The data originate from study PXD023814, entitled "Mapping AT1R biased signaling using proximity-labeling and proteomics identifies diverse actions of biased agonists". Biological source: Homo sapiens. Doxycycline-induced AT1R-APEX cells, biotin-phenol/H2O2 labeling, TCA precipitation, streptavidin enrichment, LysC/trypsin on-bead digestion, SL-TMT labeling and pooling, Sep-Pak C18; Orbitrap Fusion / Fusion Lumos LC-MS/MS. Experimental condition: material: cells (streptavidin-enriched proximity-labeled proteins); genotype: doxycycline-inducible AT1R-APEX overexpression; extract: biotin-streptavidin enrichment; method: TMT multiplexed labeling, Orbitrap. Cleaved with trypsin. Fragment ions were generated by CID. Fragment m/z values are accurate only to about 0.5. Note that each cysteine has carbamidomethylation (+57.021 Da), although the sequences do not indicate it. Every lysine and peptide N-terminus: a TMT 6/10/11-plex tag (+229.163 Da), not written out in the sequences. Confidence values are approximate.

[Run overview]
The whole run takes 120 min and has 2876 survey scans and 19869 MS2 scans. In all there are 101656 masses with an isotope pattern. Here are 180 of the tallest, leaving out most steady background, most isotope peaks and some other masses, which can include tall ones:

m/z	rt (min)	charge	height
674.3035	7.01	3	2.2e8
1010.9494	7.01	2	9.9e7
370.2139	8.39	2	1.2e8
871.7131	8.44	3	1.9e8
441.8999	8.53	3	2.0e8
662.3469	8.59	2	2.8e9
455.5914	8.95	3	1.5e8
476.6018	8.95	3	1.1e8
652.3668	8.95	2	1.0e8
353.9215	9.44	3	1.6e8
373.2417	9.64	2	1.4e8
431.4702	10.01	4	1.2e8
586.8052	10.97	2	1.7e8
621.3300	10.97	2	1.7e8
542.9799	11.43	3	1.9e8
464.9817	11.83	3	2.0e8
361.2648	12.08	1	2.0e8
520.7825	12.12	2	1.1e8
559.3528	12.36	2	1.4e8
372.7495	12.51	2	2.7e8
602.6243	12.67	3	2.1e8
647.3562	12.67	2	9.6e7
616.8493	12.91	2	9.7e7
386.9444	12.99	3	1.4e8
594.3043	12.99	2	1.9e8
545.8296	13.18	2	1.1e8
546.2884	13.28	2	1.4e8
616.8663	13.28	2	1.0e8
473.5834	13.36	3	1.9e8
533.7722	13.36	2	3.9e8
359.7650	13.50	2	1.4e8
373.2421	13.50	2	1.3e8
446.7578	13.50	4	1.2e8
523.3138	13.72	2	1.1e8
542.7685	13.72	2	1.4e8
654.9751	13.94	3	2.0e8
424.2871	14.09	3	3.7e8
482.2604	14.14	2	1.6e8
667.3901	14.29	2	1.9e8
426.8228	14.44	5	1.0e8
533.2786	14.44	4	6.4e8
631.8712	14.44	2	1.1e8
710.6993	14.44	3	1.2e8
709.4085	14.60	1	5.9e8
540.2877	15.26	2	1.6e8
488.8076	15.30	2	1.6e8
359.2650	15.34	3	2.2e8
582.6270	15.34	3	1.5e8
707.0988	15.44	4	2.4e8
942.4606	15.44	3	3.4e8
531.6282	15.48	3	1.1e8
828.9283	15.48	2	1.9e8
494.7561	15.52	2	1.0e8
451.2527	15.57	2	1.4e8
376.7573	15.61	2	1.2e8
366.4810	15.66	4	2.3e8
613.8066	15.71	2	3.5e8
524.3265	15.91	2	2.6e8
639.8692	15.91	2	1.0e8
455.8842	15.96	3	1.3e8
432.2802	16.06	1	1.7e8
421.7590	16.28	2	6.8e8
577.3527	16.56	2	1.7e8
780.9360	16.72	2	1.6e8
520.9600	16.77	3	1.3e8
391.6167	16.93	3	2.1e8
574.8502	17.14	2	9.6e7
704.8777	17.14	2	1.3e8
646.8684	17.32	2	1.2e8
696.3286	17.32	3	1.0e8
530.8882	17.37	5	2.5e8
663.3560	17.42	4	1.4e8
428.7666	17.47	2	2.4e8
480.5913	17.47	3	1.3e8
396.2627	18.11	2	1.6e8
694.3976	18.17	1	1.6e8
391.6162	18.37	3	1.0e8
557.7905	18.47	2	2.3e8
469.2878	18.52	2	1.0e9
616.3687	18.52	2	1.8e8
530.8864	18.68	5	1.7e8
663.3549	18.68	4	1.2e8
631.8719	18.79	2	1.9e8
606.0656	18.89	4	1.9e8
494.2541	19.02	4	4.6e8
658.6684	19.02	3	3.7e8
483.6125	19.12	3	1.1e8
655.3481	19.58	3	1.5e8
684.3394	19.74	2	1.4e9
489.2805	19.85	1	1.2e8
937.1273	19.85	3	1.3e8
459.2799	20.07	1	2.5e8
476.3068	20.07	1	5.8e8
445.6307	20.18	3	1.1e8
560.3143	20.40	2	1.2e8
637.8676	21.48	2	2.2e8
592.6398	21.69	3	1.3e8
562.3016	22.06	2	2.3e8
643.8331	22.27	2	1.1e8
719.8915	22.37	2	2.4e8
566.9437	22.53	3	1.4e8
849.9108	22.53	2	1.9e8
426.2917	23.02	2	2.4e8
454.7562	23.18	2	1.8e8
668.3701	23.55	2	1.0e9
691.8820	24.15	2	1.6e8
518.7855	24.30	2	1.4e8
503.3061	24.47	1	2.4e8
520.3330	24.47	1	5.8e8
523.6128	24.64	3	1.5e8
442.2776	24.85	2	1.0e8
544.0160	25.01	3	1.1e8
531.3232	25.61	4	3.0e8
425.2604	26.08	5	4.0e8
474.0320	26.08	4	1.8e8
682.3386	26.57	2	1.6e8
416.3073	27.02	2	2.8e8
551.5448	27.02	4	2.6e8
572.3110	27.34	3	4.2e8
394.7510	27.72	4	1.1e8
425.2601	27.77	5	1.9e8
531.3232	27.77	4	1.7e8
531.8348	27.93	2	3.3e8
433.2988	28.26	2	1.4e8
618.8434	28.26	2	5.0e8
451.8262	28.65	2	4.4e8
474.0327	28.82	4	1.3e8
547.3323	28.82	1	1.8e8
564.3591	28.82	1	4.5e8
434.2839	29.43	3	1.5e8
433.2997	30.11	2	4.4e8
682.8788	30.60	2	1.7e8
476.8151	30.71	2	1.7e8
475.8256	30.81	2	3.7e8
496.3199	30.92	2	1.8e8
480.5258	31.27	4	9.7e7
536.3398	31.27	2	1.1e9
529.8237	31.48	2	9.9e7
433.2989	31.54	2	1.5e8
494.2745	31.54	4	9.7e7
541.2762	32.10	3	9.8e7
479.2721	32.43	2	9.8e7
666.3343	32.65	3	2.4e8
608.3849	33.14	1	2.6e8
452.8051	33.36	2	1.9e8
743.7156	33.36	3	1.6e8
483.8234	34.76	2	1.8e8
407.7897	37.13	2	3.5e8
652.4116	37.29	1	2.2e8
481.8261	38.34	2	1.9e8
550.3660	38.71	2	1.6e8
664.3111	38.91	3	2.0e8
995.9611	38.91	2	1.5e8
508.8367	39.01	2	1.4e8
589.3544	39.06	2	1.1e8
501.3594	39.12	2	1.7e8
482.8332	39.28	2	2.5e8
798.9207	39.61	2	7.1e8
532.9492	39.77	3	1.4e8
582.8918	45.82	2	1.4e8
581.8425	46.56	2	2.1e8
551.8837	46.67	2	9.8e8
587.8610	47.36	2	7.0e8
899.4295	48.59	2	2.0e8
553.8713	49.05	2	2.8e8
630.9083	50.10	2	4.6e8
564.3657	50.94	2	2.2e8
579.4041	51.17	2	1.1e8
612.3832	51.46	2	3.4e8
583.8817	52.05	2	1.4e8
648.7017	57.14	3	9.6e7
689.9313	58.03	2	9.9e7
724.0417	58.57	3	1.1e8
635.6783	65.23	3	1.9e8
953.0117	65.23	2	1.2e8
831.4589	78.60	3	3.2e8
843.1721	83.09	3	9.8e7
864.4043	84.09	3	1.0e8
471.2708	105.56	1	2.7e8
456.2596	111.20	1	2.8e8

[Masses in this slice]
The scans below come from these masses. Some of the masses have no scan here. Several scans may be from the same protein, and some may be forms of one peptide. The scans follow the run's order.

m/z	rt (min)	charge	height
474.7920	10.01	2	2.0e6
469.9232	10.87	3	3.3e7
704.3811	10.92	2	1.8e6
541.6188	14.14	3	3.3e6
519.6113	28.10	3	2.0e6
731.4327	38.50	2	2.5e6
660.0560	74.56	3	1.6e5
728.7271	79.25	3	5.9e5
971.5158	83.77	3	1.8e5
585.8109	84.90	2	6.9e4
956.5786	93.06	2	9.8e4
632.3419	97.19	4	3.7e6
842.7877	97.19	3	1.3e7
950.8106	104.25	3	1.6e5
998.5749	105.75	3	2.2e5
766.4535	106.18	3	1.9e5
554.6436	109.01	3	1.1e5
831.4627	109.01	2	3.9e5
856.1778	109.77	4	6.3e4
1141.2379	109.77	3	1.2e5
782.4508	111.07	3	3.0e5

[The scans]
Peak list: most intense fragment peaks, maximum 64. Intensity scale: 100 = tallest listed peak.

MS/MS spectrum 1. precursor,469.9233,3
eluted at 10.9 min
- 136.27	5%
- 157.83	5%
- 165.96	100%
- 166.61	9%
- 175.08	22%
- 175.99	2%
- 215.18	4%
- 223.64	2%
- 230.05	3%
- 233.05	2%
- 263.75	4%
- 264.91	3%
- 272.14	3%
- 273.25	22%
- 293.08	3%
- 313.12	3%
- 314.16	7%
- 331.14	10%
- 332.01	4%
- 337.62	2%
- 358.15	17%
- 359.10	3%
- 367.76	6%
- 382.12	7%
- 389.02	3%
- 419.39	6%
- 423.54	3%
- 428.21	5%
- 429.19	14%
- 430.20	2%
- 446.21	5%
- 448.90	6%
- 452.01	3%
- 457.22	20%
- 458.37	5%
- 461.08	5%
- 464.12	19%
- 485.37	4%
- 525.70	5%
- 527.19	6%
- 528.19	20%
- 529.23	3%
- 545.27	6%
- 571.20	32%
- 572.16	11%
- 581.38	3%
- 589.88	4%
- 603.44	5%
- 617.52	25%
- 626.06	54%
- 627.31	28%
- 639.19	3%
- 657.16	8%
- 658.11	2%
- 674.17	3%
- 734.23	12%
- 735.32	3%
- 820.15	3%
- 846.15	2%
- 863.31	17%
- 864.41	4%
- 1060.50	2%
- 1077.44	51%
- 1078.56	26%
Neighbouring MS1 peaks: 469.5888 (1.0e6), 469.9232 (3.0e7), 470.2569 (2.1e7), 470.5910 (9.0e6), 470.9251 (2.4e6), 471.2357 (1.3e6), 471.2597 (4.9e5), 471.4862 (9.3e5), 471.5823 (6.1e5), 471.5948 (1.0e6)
Rank 1: QVNYEVDRR
ID confidence: firm, 99%
Alternatives: none
From: Acetyl-CoA carboxylase 1 (ACACA, Q13085)
Fragment annotation: [(175.08, "y1+ +R"), (331.14, "y2+ +R"), (165.96, "y2++"), (446.21, "y3+ +D"), (223.64, "y3++"), (545.27, "y4+ +V"), (273.25, "y4++"), (337.62, "y5++ +E"), (419.39, "y6++ +Y"), (525.70, "y8++ +VN"), (358.15, "b1+ +Q"), (457.22, "b2+ +V"), (571.20, "b3+ +N"), (734.23, "b4+ +Y"), (367.76, "b4++"), (863.31, "b5+ +E"), (1077.44, "b7+ +VD"), (617.52, "b8++ +R"), (313.12, "y2-H2O+"), (314.16, "y2-NH3+"), (428.21, "y3-H2O+"), (527.19, "y4-H2O+"), (528.19, "y4-NH3+"), (657.16, "y5-NH3+"), (429.19, "a2+ or y3-NH3+"), (464.12, "precursor-H2O+++"), (359.10, "b1+ M+1"), (458.37, "b2+ M+1"), (529.23, "y4-NH3+ M+1"), (572.16, "b3+ M+1"), (658.11, "y5-NH3+ M+1"), (735.32, "b4+ M+1"), (864.41, "b5+ M+1"), (1078.56, "b7+ M+1")]

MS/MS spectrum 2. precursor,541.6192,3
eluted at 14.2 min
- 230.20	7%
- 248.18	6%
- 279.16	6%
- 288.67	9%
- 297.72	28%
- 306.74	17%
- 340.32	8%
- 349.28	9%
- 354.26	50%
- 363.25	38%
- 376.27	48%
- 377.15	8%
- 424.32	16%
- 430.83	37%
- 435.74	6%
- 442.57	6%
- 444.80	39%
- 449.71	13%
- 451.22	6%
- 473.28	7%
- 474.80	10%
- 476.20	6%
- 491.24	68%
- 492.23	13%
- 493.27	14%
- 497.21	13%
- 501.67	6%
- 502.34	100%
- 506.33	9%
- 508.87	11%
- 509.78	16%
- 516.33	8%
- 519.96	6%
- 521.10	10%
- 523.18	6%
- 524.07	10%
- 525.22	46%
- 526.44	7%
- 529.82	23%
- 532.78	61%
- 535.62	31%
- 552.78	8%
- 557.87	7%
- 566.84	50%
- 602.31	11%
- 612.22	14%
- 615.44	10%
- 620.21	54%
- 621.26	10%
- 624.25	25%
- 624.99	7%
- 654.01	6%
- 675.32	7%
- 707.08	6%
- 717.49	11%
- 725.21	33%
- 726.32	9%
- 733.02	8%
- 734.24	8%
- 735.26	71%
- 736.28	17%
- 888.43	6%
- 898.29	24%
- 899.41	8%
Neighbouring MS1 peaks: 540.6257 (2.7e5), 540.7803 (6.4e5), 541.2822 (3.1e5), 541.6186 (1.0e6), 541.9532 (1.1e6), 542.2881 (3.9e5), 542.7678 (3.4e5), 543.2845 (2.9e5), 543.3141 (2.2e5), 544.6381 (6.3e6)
Rank 1: GHTSLYDEDK
ID confidence: firm, 99%
Alternatives: none
From: Acetyl-CoA carboxylase 1 (ACACA, Q13085)
Fragment annotation: [(376.27, "y1+ +K"), (491.24, "y2+ +D"), (620.21, "y3+ +E"), (735.26, "y4+ +D"), (898.29, "y5+ +Y"), (449.71, "y5++"), (506.33, "y6++ +L"), (525.22, "b3+ +GHT"), (612.22, "b4+ +S"), (306.74, "b4++"), (725.21, "b5+ +L"), (363.25, "b5++"), (888.43, "b6+ +Y"), (444.80, "b6++"), (502.34, "b7++ +D"), (566.84, "b8++ +E"), (624.25, "b9++ +D"), (473.28, "y2-H2O+"), (602.31, "y3-H2O+"), (354.26, "b5-H2O++"), (435.74, "b6-H2O++"), (493.27, "b7-H2O++"), (497.21, "a3+"), (535.62, "precursor-H2O+++"), (377.15, "y1+ M+1"), (492.23, "y2+ M+1"), (621.26, "y3+ M+1"), (726.32, "b5+ M+1"), (736.28, "y4+ M+1"), (899.41, "y5+ M+1")]

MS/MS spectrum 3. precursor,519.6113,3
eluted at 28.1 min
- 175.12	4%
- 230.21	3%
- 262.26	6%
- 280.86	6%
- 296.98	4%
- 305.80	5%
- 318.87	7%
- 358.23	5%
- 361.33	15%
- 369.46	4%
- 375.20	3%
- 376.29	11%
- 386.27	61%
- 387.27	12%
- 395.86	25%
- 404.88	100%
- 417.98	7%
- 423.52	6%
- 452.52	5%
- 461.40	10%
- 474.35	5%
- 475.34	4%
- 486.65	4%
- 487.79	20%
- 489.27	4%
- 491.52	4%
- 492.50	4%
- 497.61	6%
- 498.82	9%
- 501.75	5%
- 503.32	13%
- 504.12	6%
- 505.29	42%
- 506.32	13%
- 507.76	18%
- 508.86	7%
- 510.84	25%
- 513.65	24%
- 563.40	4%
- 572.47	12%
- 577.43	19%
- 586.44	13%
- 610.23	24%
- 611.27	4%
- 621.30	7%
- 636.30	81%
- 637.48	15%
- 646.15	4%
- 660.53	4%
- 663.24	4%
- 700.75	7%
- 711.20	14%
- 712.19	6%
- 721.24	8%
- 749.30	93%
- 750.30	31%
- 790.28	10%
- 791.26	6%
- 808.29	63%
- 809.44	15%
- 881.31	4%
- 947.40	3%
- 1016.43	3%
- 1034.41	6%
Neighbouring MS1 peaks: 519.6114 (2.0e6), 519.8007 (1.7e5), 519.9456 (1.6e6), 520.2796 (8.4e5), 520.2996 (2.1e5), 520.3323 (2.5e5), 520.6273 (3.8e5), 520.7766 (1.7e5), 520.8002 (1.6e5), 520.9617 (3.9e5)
Rank 1: QFMLPTSHPNR
ID confidence: firm, 99%
Alternatives: none
From: Acetyl-CoA carboxylase 1 (ACACA, Q13085)
Fragment annotation: [(175.12, "y1+ +R"), (386.27, "y3+ +PN"), (262.26, "y4++ +H"), (610.23, "y5+ +S"), (305.80, "y5++"), (711.20, "y6+ +T"), (808.29, "y7+ +P"), (404.88, "y7++"), (461.40, "y8++ +L"), (358.23, "b1+ +Q"), (505.29, "b2+ +F"), (636.30, "b3+ +M"), (749.30, "b4+ +L"), (947.40, "b6+ +PT"), (474.35, "b6++"), (586.44, "b8++ +SH"), (395.86, "y7-H2O++"), (1016.43, "b7-H2O+"), (577.43, "b8-H2O++"), (513.65, "precursor-H2O+++"), (387.27, "y3+ M+1"), (506.32, "b2+ M+1"), (611.27, "y5+ M+1"), (637.48, "b3+ M+1"), (712.19, "y6+ M+1"), (750.30, "b4+ M+1"), (809.44, "y7+ M+1")]

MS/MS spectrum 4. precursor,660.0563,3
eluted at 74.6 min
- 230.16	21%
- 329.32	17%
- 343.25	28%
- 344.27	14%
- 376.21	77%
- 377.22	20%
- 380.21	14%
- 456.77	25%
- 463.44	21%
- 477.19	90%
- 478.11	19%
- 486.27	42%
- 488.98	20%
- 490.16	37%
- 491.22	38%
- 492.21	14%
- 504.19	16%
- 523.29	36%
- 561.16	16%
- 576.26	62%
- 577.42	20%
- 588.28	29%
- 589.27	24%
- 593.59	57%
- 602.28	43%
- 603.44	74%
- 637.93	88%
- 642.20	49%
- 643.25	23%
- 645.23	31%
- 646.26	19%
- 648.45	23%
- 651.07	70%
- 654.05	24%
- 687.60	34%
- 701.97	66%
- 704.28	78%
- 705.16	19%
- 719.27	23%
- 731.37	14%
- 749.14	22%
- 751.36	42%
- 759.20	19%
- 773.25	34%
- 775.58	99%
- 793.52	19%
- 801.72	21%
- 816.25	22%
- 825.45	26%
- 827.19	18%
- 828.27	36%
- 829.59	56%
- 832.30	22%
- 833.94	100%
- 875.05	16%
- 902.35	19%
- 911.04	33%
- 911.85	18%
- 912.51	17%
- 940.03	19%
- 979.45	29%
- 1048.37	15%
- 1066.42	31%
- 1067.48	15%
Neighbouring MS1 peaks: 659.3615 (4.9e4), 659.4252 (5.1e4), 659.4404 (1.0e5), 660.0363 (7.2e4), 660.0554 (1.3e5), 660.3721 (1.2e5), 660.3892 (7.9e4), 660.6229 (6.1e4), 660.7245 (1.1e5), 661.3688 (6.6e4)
Rank 1: VLNYIFSHAQVTK
ID confidence: firm, 99%
Alternatives: none
From: Acetyl-CoA carboxylase 1 (ACACA, Q13085)
Fragment annotation: [(376.21, "y1+ +K"), (477.19, "y2+ +T"), (576.26, "y3+ +V"), (704.28, "y4+ +Q"), (775.58, "y5+ +A"), (912.51, "y6+ +H"), (456.77, "y6++"), (825.45, "y12++"), (329.32, "b1+ +V"), (719.27, "b4+ +LNY"), (832.30, "b5+ +I"), (979.45, "b6+ +F"), (490.16, "b6++"), (1066.42, "b7+ +S"), (602.28, "b8++ +H"), (637.93, "b9++ +A"), (701.97, "b10++ +Q"), (751.36, "b11++ +V"), (801.72, "b12++ +T"), (654.05, "precursor-H2O+++"), (377.22, "y1+ M+1"), (478.11, "y2+ M+1"), (577.42, "y3+ M+1"), (705.16, "y4+ M+1"), (1067.48, "b7+ M+1")]

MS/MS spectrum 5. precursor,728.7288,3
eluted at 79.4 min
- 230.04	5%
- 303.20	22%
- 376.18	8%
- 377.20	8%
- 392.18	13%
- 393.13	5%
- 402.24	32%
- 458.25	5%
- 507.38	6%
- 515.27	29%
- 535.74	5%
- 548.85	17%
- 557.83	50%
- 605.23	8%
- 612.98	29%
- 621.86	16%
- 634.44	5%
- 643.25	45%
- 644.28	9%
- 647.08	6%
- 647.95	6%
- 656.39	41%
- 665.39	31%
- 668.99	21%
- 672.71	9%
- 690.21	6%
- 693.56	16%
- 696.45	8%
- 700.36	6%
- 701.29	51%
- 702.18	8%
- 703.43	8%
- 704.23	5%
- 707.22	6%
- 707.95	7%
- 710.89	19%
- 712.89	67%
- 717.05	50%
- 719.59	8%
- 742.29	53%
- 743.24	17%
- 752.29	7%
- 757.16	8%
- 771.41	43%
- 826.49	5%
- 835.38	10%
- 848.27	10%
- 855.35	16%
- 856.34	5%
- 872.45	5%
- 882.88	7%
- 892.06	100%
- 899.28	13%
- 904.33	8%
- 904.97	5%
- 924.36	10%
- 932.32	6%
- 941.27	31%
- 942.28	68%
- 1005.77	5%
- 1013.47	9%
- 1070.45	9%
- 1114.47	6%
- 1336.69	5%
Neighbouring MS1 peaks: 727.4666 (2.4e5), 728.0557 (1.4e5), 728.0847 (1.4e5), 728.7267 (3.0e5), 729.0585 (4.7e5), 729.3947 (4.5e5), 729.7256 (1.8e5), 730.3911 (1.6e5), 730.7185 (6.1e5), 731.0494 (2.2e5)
Rank 1: EVFFM[Oxidation]NTQSIVQLVQR
ID confidence: firm, 99%
Alternatives: none
From: Acetyl-CoA carboxylase 1 (ACACA, Q13085)
Fragment annotation: [(402.24, "y3+ +VQR"), (515.27, "y4+ +L"), (643.25, "y5+ +Q"), (742.29, "y6+ +V"), (855.35, "y7+ +I"), (942.28, "y8+ +S"), (1070.45, "y9+ +Q"), (535.74, "y9++"), (717.05, "y12++ +M[Oxidation]NT"), (458.25, "b2+ +EV"), (605.23, "b3+ +F"), (752.29, "b4+ +F"), (899.28, "b5+ +M[Oxidation]"), (1013.47, "b6+ +N"), (1114.47, "b7+ +T"), (557.83, "b7++"), (621.86, "b8++ +Q"), (665.39, "b9++ +S"), (771.41, "b11++ +IV"), (835.38, "b12++ +Q"), (892.06, "b13++ +L"), (941.27, "b14++ +V"), (924.36, "y8-H2O+"), (634.44, "y11-H2O++"), (707.95, "y12-H2O++"), (904.33, "y15-H2O++"), (612.98, "b8-H2O++"), (656.39, "b9-H2O++"), (712.89, "b10-H2O++"), (826.49, "b12-H2O++"), (882.88, "b13-H2O++"), (932.32, "b14-H2O++"), (303.20, "y2+ or b3++"), (644.28, "y5+ M+1"), (743.24, "y6+ M+1"), (856.34, "y7+ M+1")]

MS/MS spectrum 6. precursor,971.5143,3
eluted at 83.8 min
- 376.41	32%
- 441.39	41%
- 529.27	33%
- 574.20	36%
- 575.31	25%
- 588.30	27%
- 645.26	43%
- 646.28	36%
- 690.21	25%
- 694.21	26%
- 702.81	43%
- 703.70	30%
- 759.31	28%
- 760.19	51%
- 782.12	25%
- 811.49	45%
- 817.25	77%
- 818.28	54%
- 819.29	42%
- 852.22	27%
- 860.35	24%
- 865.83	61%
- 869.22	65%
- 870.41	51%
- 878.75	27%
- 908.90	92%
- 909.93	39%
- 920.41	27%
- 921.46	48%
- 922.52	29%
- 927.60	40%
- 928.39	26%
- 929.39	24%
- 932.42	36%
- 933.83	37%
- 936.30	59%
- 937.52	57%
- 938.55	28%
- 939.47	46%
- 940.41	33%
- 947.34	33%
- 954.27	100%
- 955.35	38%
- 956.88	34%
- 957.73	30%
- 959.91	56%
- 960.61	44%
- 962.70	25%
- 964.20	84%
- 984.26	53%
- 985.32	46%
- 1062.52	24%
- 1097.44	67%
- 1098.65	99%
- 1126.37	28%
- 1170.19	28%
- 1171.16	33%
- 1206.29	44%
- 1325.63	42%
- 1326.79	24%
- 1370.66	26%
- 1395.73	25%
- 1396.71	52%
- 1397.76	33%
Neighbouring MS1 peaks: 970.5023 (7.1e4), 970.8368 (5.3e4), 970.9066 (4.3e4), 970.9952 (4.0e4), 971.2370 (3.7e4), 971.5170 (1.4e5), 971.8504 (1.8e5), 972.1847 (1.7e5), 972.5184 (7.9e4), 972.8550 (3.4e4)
Rank 1: SVLCQFPSQQIANILDSHAATLNR
ID confidence: good, 90%
Alternatives: none
From: Acetyl-CoA carboxylase 1 (ACACA, Q13085)
Fragment annotation: [(574.20, "y5+"), (645.26, "y6+ +A"), (782.12, "y7+ +H"), (869.22, "y8+ +S"), (984.26, "y9+ +D"), (1097.44, "y10+ +L"), (1395.73, "y13+ +ANI"), (529.27, "b3+ +SVL"), (817.25, "b5+ +CQ"), (964.20, "b6+ +F"), (759.31, "b11++"), (908.90, "b14++ +ANI"), (1170.19, "b19++"), (852.22, "y8-NH3+ or b13++")]

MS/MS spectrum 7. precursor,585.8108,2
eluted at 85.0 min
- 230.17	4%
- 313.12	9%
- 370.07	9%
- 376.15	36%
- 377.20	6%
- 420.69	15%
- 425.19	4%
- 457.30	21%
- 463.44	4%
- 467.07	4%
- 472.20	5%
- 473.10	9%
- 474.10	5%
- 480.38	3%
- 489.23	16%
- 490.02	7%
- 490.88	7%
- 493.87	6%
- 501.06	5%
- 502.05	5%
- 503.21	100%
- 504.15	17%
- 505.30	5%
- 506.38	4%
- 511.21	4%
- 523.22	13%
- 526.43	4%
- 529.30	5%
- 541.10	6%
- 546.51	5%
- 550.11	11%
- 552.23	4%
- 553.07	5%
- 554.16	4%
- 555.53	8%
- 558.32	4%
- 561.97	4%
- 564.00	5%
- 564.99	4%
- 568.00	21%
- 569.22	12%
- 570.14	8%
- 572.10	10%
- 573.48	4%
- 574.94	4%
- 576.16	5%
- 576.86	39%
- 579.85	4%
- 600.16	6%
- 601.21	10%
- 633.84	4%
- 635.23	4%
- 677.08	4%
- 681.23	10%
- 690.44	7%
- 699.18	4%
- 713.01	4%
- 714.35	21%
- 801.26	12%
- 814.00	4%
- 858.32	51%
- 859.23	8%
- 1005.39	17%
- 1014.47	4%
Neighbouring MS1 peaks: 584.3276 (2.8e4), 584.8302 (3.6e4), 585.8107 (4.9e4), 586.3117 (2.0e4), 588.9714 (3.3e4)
Rank 1: GQWLSGFF
ID confidence: good, 95%
Alternatives: none
From: Acetyl-CoA carboxylase 1 (ACACA, Q13085)
Fragment annotation: [(313.12, "y2+ +FF"), (370.07, "y3+ +G"), (457.30, "y4+ +S"), (601.21, "b3+ +GQW"), (714.35, "b4+ +L"), (801.26, "b5+ +S"), (858.32, "b6+ +G"), (1005.39, "b7+ +F"), (552.23, "y5-H2O+"), (576.86, "precursor-H2O++"), (859.23, "b6+ M+1")]

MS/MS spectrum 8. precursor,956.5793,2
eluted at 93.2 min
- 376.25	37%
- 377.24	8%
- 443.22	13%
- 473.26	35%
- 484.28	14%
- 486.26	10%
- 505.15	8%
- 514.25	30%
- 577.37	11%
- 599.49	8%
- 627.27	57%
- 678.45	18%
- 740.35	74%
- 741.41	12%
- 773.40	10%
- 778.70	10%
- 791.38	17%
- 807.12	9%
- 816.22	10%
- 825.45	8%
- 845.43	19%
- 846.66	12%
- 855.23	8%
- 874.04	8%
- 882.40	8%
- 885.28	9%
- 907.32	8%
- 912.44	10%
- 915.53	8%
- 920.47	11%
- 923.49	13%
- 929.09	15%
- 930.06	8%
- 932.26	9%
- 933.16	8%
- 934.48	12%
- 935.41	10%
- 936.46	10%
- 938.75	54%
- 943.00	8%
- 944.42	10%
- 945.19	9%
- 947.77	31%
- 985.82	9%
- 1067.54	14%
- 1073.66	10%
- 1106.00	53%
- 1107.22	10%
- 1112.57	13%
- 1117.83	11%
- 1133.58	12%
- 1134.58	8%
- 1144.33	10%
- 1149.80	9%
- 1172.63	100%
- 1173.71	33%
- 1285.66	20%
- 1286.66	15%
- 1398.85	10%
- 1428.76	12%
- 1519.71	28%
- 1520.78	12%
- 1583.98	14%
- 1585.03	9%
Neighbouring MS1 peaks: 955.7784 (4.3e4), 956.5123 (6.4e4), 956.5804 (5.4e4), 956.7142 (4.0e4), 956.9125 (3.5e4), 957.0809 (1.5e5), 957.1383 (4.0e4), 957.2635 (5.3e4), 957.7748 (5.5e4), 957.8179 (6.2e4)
Rank 1: VNALLPTETFIPVIR
ID confidence: firm, 99%
Alternatives: none
From: HEAT repeat-containing protein 1 (HEATR1, Q9H583)
Fragment annotation: [(484.28, "y4+"), (845.43, "y7+ +TFI"), (1172.63, "y10+ +PTE"), (1285.66, "y11+ +L"), (1398.85, "y12+ +L"), (1583.98, "y14+ +NA"), (443.22, "b2+ +VN"), (514.25, "b3+ +A"), (627.27, "b4+ +L"), (740.35, "b5+ +L"), (1067.54, "b8+ +PTE"), (1428.76, "b11+ +TFI"), (920.47, "b7-H2O+"), (486.26, "a3+"), (599.49, "a4+"), (947.77, "precursor-H2O++"), (741.41, "b5+ M+1"), (1173.71, "y10+ M+1"), (1286.66, "y11+ M+1"), (1585.03, "y14+ M+1")]

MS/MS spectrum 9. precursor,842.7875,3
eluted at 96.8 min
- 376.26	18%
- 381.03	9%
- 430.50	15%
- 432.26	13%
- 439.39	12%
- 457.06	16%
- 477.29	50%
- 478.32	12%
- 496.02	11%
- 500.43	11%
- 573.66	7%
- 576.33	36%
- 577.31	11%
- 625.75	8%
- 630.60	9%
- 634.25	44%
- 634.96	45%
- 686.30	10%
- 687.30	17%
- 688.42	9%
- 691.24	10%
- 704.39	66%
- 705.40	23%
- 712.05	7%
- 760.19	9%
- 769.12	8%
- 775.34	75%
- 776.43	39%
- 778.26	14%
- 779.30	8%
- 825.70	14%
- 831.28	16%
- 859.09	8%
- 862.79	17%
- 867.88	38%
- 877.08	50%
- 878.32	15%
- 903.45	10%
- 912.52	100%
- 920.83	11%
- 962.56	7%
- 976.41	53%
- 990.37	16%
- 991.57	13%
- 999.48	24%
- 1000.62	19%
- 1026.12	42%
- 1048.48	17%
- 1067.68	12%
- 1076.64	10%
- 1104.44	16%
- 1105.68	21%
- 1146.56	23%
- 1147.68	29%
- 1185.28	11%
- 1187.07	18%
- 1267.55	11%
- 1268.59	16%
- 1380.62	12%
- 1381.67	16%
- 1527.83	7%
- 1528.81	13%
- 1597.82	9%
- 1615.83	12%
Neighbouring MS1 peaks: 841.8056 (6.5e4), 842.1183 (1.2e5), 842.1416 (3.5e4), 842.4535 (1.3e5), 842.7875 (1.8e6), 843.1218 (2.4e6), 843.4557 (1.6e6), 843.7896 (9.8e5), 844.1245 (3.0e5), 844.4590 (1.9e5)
Against scan 4, the neutral mass is about 548.19 Da heavier. The peaks in common include scan 4's y1+, y2+, y3+, y4+, y5+, y6+ and y12++. Moved by the same mass, divided by the ion's charge: that scan's b4+ to 1267.55 (b9+ here), b5+ to 1380.62 (b10+ here), b6+ to 1527.83 (b11+ here), b10++ to 976.41 (b15++ here).
Rank 1: SDMNTVLNYIFSHAQVTK
ID confidence: firm, 99%
Alternatives: none
From: Acetyl-CoA carboxylase 1 (ACACA, Q13085)
Fragment annotation: [(376.26, "y1+ +K"), (477.29, "y2+ +T"), (576.33, "y3+ +V"), (704.39, "y4+ +Q"), (775.34, "y5+ +A"), (912.52, "y6+ +H"), (999.48, "y7+ +S"), (500.43, "y7++"), (1146.56, "y8+ +F"), (573.66, "y8++"), (630.60, "y9++ +I"), (712.05, "y10++ +Y"), (769.12, "y11++ +N"), (825.70, "y12++ +L"), (1048.48, "y16++"), (1105.68, "y17++ +D"), (432.26, "b2+ +SD"), (778.26, "b5+ +MNT"), (990.37, "b7+ +VL"), (1104.44, "b8+ +N"), (1267.55, "b9+ +Y"), (634.25, "b9++"), (1380.62, "b10+ +I"), (691.24, "b10++"), (1527.83, "b11+ +F"), (976.41, "b15++"), (686.30, "y4-H2O+"), (962.56, "a7+"), (867.88, "b13-H2O++ or b13-NH3++"), (478.32, "y2+ M+1"), (577.31, "y3+ M+1"), (705.40, "y4+ M+1"), (776.43, "y5+ M+1"), (779.30, "b5+ M+1"), (1000.62, "y7+ M+1")]

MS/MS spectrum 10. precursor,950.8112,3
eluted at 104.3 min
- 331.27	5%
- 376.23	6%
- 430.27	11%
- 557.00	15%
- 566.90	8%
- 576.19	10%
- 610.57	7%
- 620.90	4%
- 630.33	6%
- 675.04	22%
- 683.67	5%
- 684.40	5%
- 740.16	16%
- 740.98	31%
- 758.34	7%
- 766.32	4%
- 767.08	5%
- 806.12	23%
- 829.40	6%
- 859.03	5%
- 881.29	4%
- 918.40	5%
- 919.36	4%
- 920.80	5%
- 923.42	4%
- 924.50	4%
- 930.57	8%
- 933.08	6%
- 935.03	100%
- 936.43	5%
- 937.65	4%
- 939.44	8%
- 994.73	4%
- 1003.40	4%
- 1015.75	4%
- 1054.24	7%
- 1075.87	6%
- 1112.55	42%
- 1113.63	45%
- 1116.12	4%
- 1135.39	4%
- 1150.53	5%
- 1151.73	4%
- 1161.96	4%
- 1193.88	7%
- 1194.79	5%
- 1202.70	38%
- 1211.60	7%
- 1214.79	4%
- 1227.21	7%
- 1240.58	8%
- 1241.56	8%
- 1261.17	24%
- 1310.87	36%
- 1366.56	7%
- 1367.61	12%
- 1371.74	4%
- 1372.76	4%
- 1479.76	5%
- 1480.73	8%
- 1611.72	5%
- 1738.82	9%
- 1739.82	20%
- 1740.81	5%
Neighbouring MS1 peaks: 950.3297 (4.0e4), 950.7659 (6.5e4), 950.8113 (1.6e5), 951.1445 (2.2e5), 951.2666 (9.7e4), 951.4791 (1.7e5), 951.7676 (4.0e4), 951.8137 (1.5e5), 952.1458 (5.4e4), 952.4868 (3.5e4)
Rank 1: GFFDYGSFSEIMQPWAQTVVVGR
ID confidence: firm, 99%
Alternatives: none
From: Acetyl-CoA carboxylase 1 (ACACA, Q13085)
Fragment annotation: [(331.27, "y3+ +VGR"), (430.27, "y4+ +V"), (630.33, "y6+ +TV"), (758.34, "y7+ +Q"), (829.40, "y8+ +A"), (1112.55, "y10+ +PW"), (557.00, "y10++"), (1240.58, "y11+ +Q"), (620.90, "y11++"), (1371.74, "y12+ +M"), (924.50, "y16++"), (1003.40, "b7+"), (1150.53, "b8+ +F"), (576.19, "b8++"), (1366.56, "b10+ +SE"), (1479.76, "b11+ +I"), (740.16, "b11++"), (806.12, "b12++ +M"), (1738.82, "b13+ +Q"), (918.40, "b14++ +P"), (1241.56, "y11+ M+1")]

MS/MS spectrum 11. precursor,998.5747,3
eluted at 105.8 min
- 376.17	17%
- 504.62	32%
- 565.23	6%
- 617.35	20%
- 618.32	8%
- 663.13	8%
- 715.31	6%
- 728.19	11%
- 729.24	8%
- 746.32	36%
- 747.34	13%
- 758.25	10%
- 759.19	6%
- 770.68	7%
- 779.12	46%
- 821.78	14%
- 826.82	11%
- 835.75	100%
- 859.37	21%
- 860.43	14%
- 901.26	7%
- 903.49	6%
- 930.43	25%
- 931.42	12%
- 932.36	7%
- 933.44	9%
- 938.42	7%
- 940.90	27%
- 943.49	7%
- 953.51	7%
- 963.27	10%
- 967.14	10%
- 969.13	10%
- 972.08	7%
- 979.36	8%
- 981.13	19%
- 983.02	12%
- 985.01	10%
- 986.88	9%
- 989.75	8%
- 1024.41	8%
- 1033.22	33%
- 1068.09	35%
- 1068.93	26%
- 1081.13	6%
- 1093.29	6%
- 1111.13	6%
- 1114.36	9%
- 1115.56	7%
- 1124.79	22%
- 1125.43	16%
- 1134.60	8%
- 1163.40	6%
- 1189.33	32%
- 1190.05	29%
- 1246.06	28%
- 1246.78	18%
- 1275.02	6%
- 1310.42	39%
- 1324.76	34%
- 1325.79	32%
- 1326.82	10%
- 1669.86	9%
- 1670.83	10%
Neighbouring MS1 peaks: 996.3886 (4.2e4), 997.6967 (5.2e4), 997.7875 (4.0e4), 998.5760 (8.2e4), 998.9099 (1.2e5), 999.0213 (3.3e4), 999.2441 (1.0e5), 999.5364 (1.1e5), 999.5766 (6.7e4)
Rank 1: HVVYPTAWMNQLPLLAAIEIQK
ID confidence: firm, 99%
Alternatives: none
From: Biotinidase (BTD, P43251)
Fragment annotation: [(376.17, "y1+ +K"), (617.35, "y3+ +IQ"), (746.32, "y4+ +E"), (859.37, "y5+ +I"), (930.43, "y6+ +A"), (1324.76, "y10+"), (565.23, "b3+ +HVV"), (728.19, "b4+ +Y"), (715.31, "b10++"), (779.12, "b11++ +Q"), (1669.86, "b12+ +L"), (835.75, "b12++"), (940.90, "b14++ +PL"), (1068.09, "b17++ +LAA"), (1189.33, "b19++ +IE"), (1246.06, "b20++ +I"), (826.82, "b12-NH3++ or b12-H2O++"), (1124.79, "b18++ or y18-H2O++"), (618.32, "y3+ M+1"), (747.34, "y4+ M+1"), (860.43, "y5+ M+1"), (931.42, "y6+ M+1"), (1325.79, "y10+ M+1"), (1670.83, "b12+ M+1")]

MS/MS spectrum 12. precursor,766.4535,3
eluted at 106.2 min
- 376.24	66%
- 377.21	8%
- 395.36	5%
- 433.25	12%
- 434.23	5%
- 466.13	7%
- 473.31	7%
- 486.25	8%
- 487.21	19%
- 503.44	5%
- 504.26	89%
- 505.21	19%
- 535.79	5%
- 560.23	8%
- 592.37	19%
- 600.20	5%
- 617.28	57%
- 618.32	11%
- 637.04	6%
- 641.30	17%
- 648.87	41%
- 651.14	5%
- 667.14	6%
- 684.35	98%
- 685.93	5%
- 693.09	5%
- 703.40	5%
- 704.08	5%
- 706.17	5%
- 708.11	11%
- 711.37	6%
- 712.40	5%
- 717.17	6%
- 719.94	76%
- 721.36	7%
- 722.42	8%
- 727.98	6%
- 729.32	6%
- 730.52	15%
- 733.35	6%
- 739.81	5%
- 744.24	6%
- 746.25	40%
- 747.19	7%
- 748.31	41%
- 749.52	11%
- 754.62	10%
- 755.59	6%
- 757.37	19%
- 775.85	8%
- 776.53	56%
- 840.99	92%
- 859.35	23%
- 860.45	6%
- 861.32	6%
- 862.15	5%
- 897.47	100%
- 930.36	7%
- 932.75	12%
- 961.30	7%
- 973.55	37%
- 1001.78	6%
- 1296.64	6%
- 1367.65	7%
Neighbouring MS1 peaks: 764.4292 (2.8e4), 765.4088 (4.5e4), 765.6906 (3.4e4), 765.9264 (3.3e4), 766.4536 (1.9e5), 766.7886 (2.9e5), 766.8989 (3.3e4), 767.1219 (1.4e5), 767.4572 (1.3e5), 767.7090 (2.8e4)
Against scan 11, this peptide measures about 696.36 Da lighter. Recurring here: that scan's y1+, y3+, y4+, y5+ and y6+. Shifted by that mass, divided by the ion's charge: that scan's b12+ to 973.55 (b6+ here), b14++ to 592.37 (b8++ here), b20++ to 897.47 (b14++ here).
Rank 1: AWMNQLPLLAAIEIQK
ID confidence: firm, 99%
Alternatives: none
From: Biotinidase (BTD, P43251)
Fragment annotation: [(376.24, "y1+ +K"), (504.26, "y2+ +Q"), (617.28, "y3+ +I"), (746.25, "y4+ +E"), (859.35, "y5+ +I"), (930.36, "y6+ +A"), (973.55, "b6+"), (592.37, "b8++ +PL"), (1296.64, "b9+ +L"), (648.87, "b9++"), (1367.65, "b10+ +A"), (684.35, "b10++"), (776.53, "b12++ +AI"), (897.47, "b14++ +EI"), (486.25, "y2-H2O+"), (729.32, "y4-NH3+"), (719.94, "b11++ or y11++"), (840.99, "b13++ or y13++"), (377.21, "y1+ M+1"), (505.21, "y2+ M+1"), (747.19, "y4+ M+1")]

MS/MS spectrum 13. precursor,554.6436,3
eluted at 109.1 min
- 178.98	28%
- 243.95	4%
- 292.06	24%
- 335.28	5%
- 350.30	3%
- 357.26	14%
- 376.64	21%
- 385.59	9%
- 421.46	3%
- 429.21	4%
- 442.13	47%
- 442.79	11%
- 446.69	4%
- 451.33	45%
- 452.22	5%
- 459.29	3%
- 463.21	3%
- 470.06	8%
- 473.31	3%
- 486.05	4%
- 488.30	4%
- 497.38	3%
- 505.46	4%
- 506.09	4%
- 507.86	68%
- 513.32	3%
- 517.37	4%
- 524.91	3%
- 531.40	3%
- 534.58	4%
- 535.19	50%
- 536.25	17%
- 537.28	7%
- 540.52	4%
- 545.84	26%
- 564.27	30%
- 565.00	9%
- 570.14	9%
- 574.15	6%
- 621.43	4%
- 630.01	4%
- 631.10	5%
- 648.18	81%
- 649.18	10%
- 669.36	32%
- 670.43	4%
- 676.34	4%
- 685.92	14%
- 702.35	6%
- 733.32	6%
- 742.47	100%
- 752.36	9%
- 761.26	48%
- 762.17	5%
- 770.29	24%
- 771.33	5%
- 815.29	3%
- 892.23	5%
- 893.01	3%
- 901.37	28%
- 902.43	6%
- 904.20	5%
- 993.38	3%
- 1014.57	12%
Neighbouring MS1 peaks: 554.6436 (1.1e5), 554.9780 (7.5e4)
Rank 1: NLLVTMLIDQLC
ID confidence: firm, 99%
Alternatives: none
From: Acetyl-CoA carboxylase 1 (ACACA, Q13085)
Fragment annotation: [(178.98, "y1+ +C"), (292.06, "y2+ +L"), (535.19, "y4+ +DQ"), (648.18, "y5+ +I"), (761.26, "y6+ +L"), (993.38, "y8+ +TM"), (570.14, "b3+ +NLL"), (669.36, "b4+ +V"), (770.29, "b5+ +T"), (901.37, "b6+ +M"), (451.33, "b6++"), (1014.57, "b7+ +L"), (507.86, "b7++"), (564.27, "b8++ +I"), (685.92, "b10++ +DQ"), (742.47, "b11++ +L"), (752.36, "b5-H2O+"), (442.13, "b6-H2O++"), (429.21, "a2+"), (536.25, "y4+ M+1"), (649.18, "y5+ M+1"), (670.43, "b4+ M+1"), (762.17, "y6+ M+1"), (771.33, "b5+ M+1"), (902.43, "b6+ M+1")]

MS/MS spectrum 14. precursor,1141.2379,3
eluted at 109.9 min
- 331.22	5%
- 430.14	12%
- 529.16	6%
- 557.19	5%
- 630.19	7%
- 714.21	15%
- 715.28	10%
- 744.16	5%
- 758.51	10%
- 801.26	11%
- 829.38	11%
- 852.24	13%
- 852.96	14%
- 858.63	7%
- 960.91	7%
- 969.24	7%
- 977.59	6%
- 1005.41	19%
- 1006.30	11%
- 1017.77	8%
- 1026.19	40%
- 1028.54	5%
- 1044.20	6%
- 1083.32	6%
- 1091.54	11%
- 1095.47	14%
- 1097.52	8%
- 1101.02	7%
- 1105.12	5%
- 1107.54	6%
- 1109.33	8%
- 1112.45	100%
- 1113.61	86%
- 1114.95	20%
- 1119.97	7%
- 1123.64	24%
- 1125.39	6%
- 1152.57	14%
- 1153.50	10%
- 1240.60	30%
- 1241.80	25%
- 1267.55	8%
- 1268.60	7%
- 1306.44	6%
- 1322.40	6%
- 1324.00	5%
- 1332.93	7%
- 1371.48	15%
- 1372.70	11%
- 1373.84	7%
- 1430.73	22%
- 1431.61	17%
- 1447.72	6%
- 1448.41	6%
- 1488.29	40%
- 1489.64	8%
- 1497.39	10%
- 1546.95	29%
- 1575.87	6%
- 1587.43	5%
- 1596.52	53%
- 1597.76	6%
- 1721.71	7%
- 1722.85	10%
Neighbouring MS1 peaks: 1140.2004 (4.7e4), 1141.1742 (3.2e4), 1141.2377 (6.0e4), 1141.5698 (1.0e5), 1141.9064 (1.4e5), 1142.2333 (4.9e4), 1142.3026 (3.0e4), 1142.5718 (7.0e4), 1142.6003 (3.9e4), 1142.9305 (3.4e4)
Against scan 10, the neutral mass is about 571.28 Da heavier. Recurring here: that scan's y3+, y4+, y6+, y7+, y8+, y10+, y11+ and y12+. Shifted by that mass, divided by the ion's charge: scan 10's b8+ to 1721.71 (b13+ here), b11++ to 1026.19 (b16++ here), b12++ to 1091.54 (b17++ here).
Rank 1: GQWLSGFFDYGSFSEIMQPWAQTVVVGR
ID confidence: firm, 99%
Alternatives: none
From: Acetyl-CoA carboxylase 1 (ACACA, Q13085)
Fragment annotation: [(331.22, "y3+ +VGR"), (430.14, "y4+ +V"), (529.16, "y5+ +V"), (630.19, "y6+ +T"), (758.51, "y7+ +Q"), (829.38, "y8+ +A"), (1112.45, "y10+ +PW"), (1240.60, "y11+ +Q"), (1371.48, "y12+ +M"), (714.21, "b4+"), (801.26, "b5+ +S"), (1005.41, "b7+ +GF"), (1152.57, "b8+ +F"), (1267.55, "b9+ +D"), (1430.73, "b10+ +Y"), (1721.71, "b13+ +GSF"), (969.24, "b15++ +SE"), (1026.19, "b16++ +I"), (1091.54, "b17++ +M"), (1095.47, "y10-NH3+"), (1006.30, "b7+ M+1"), (1113.61, "y10+ M+1"), (1153.50, "b8+ M+1"), (1241.80, "y11+ M+1"), (1268.60, "b9+ M+1"), (1431.61, "b10+ M+1"), (1722.85, "b13+ M+1")]

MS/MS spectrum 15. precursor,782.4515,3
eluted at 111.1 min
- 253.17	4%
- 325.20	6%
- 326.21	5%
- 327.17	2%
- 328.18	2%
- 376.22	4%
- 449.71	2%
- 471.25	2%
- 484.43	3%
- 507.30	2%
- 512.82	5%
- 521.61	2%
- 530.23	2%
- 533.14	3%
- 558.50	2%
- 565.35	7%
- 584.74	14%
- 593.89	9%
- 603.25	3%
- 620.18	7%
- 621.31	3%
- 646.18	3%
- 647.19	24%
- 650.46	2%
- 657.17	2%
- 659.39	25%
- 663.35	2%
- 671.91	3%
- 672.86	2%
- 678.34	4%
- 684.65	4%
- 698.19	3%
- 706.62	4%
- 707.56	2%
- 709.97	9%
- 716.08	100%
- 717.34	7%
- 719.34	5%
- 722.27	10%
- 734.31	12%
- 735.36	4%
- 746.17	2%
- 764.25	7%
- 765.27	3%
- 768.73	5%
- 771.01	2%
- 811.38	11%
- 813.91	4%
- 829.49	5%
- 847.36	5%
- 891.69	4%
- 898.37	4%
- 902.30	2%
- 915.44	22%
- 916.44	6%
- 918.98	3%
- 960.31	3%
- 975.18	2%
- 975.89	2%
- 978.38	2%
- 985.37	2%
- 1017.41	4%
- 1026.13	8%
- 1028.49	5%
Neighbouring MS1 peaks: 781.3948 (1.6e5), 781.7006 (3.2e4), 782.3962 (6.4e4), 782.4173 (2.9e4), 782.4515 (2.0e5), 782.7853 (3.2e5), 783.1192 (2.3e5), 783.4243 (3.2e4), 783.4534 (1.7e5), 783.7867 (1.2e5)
Rank 1: GAILNISSGSGMLPVPLLTIY
ID confidence: good, 90%
Alternatives: none
From: Very-long-chain 3-oxoacyl-CoA reductase (HSD17B12, Q53GQ0)
Fragment annotation: [(719.34, "y6+"), (915.44, "y8+ +PV"), (1028.49, "y9+ +L"), (471.25, "b3+ +GAI"), (811.38, "b6+ +LNI"), (898.37, "b7+ +S"), (593.89, "b11++"), (659.39, "b12++ +M"), (716.08, "b13++ +L"), (1026.13, "b19++"), (584.74, "b11-H2O++"), (916.44, "y8+ M+1")]

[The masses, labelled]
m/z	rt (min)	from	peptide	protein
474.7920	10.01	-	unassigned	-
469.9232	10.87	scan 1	QVNYEVDRR	ACACA
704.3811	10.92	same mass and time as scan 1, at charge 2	QVNYEVDRR	ACACA
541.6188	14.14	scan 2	GHTSLYDEDK	ACACA
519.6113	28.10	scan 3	QFMLPTSHPNR	ACACA
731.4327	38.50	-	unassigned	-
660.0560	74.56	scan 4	VLNYIFSHAQVTK	ACACA
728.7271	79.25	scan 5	EVFFM[Oxidation]NTQSIVQLVQR	ACACA
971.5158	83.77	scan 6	SVLCQFPSQQIANILDSHAATLNR	ACACA
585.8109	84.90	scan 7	GQWLSGFF	ACACA
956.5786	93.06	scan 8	VNALLPTETFIPVIR	HEATR1
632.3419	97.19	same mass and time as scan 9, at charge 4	SDMNTVLNYIFSHAQVTK	ACACA
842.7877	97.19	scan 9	SDMNTVLNYIFSHAQVTK	ACACA
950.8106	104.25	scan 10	GFFDYGSFSEIMQPWAQTVVVGR	ACACA
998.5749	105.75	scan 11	HVVYPTAWMNQLPLLAAIEIQK	BTD
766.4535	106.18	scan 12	AWMNQLPLLAAIEIQK	BTD
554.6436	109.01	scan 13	NLLVTMLIDQLC	ACACA
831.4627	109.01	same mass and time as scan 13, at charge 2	NLLVTMLIDQLC	ACACA
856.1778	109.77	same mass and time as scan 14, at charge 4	GQWLSGFFDYGSFSEIMQPWAQTVVVGR	ACACA
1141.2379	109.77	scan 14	GQWLSGFFDYGSFSEIMQPWAQTVVVGR	ACACA
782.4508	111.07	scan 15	GAILNISSGSGMLPVPLLTIY	HSD17B12

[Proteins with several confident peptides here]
- Scans 1, 2, 3, 4, 5, 6, 7, 9, 10, 13 and 14: 11 peptides of Acetyl-CoA carboxylase 1 (ACACA, Q13085). These scans cover residues 931-954, 959-974, 1019-1036, 1038-1049, 1181-1191, 1270-1279, 1339-1347 and 1948-1975 of its 2346 residues.
- Scans 11 and 12: 2 peptides of Biotinidase (BTD, P43251). These scans cover residues 265-286 of its 543 residues.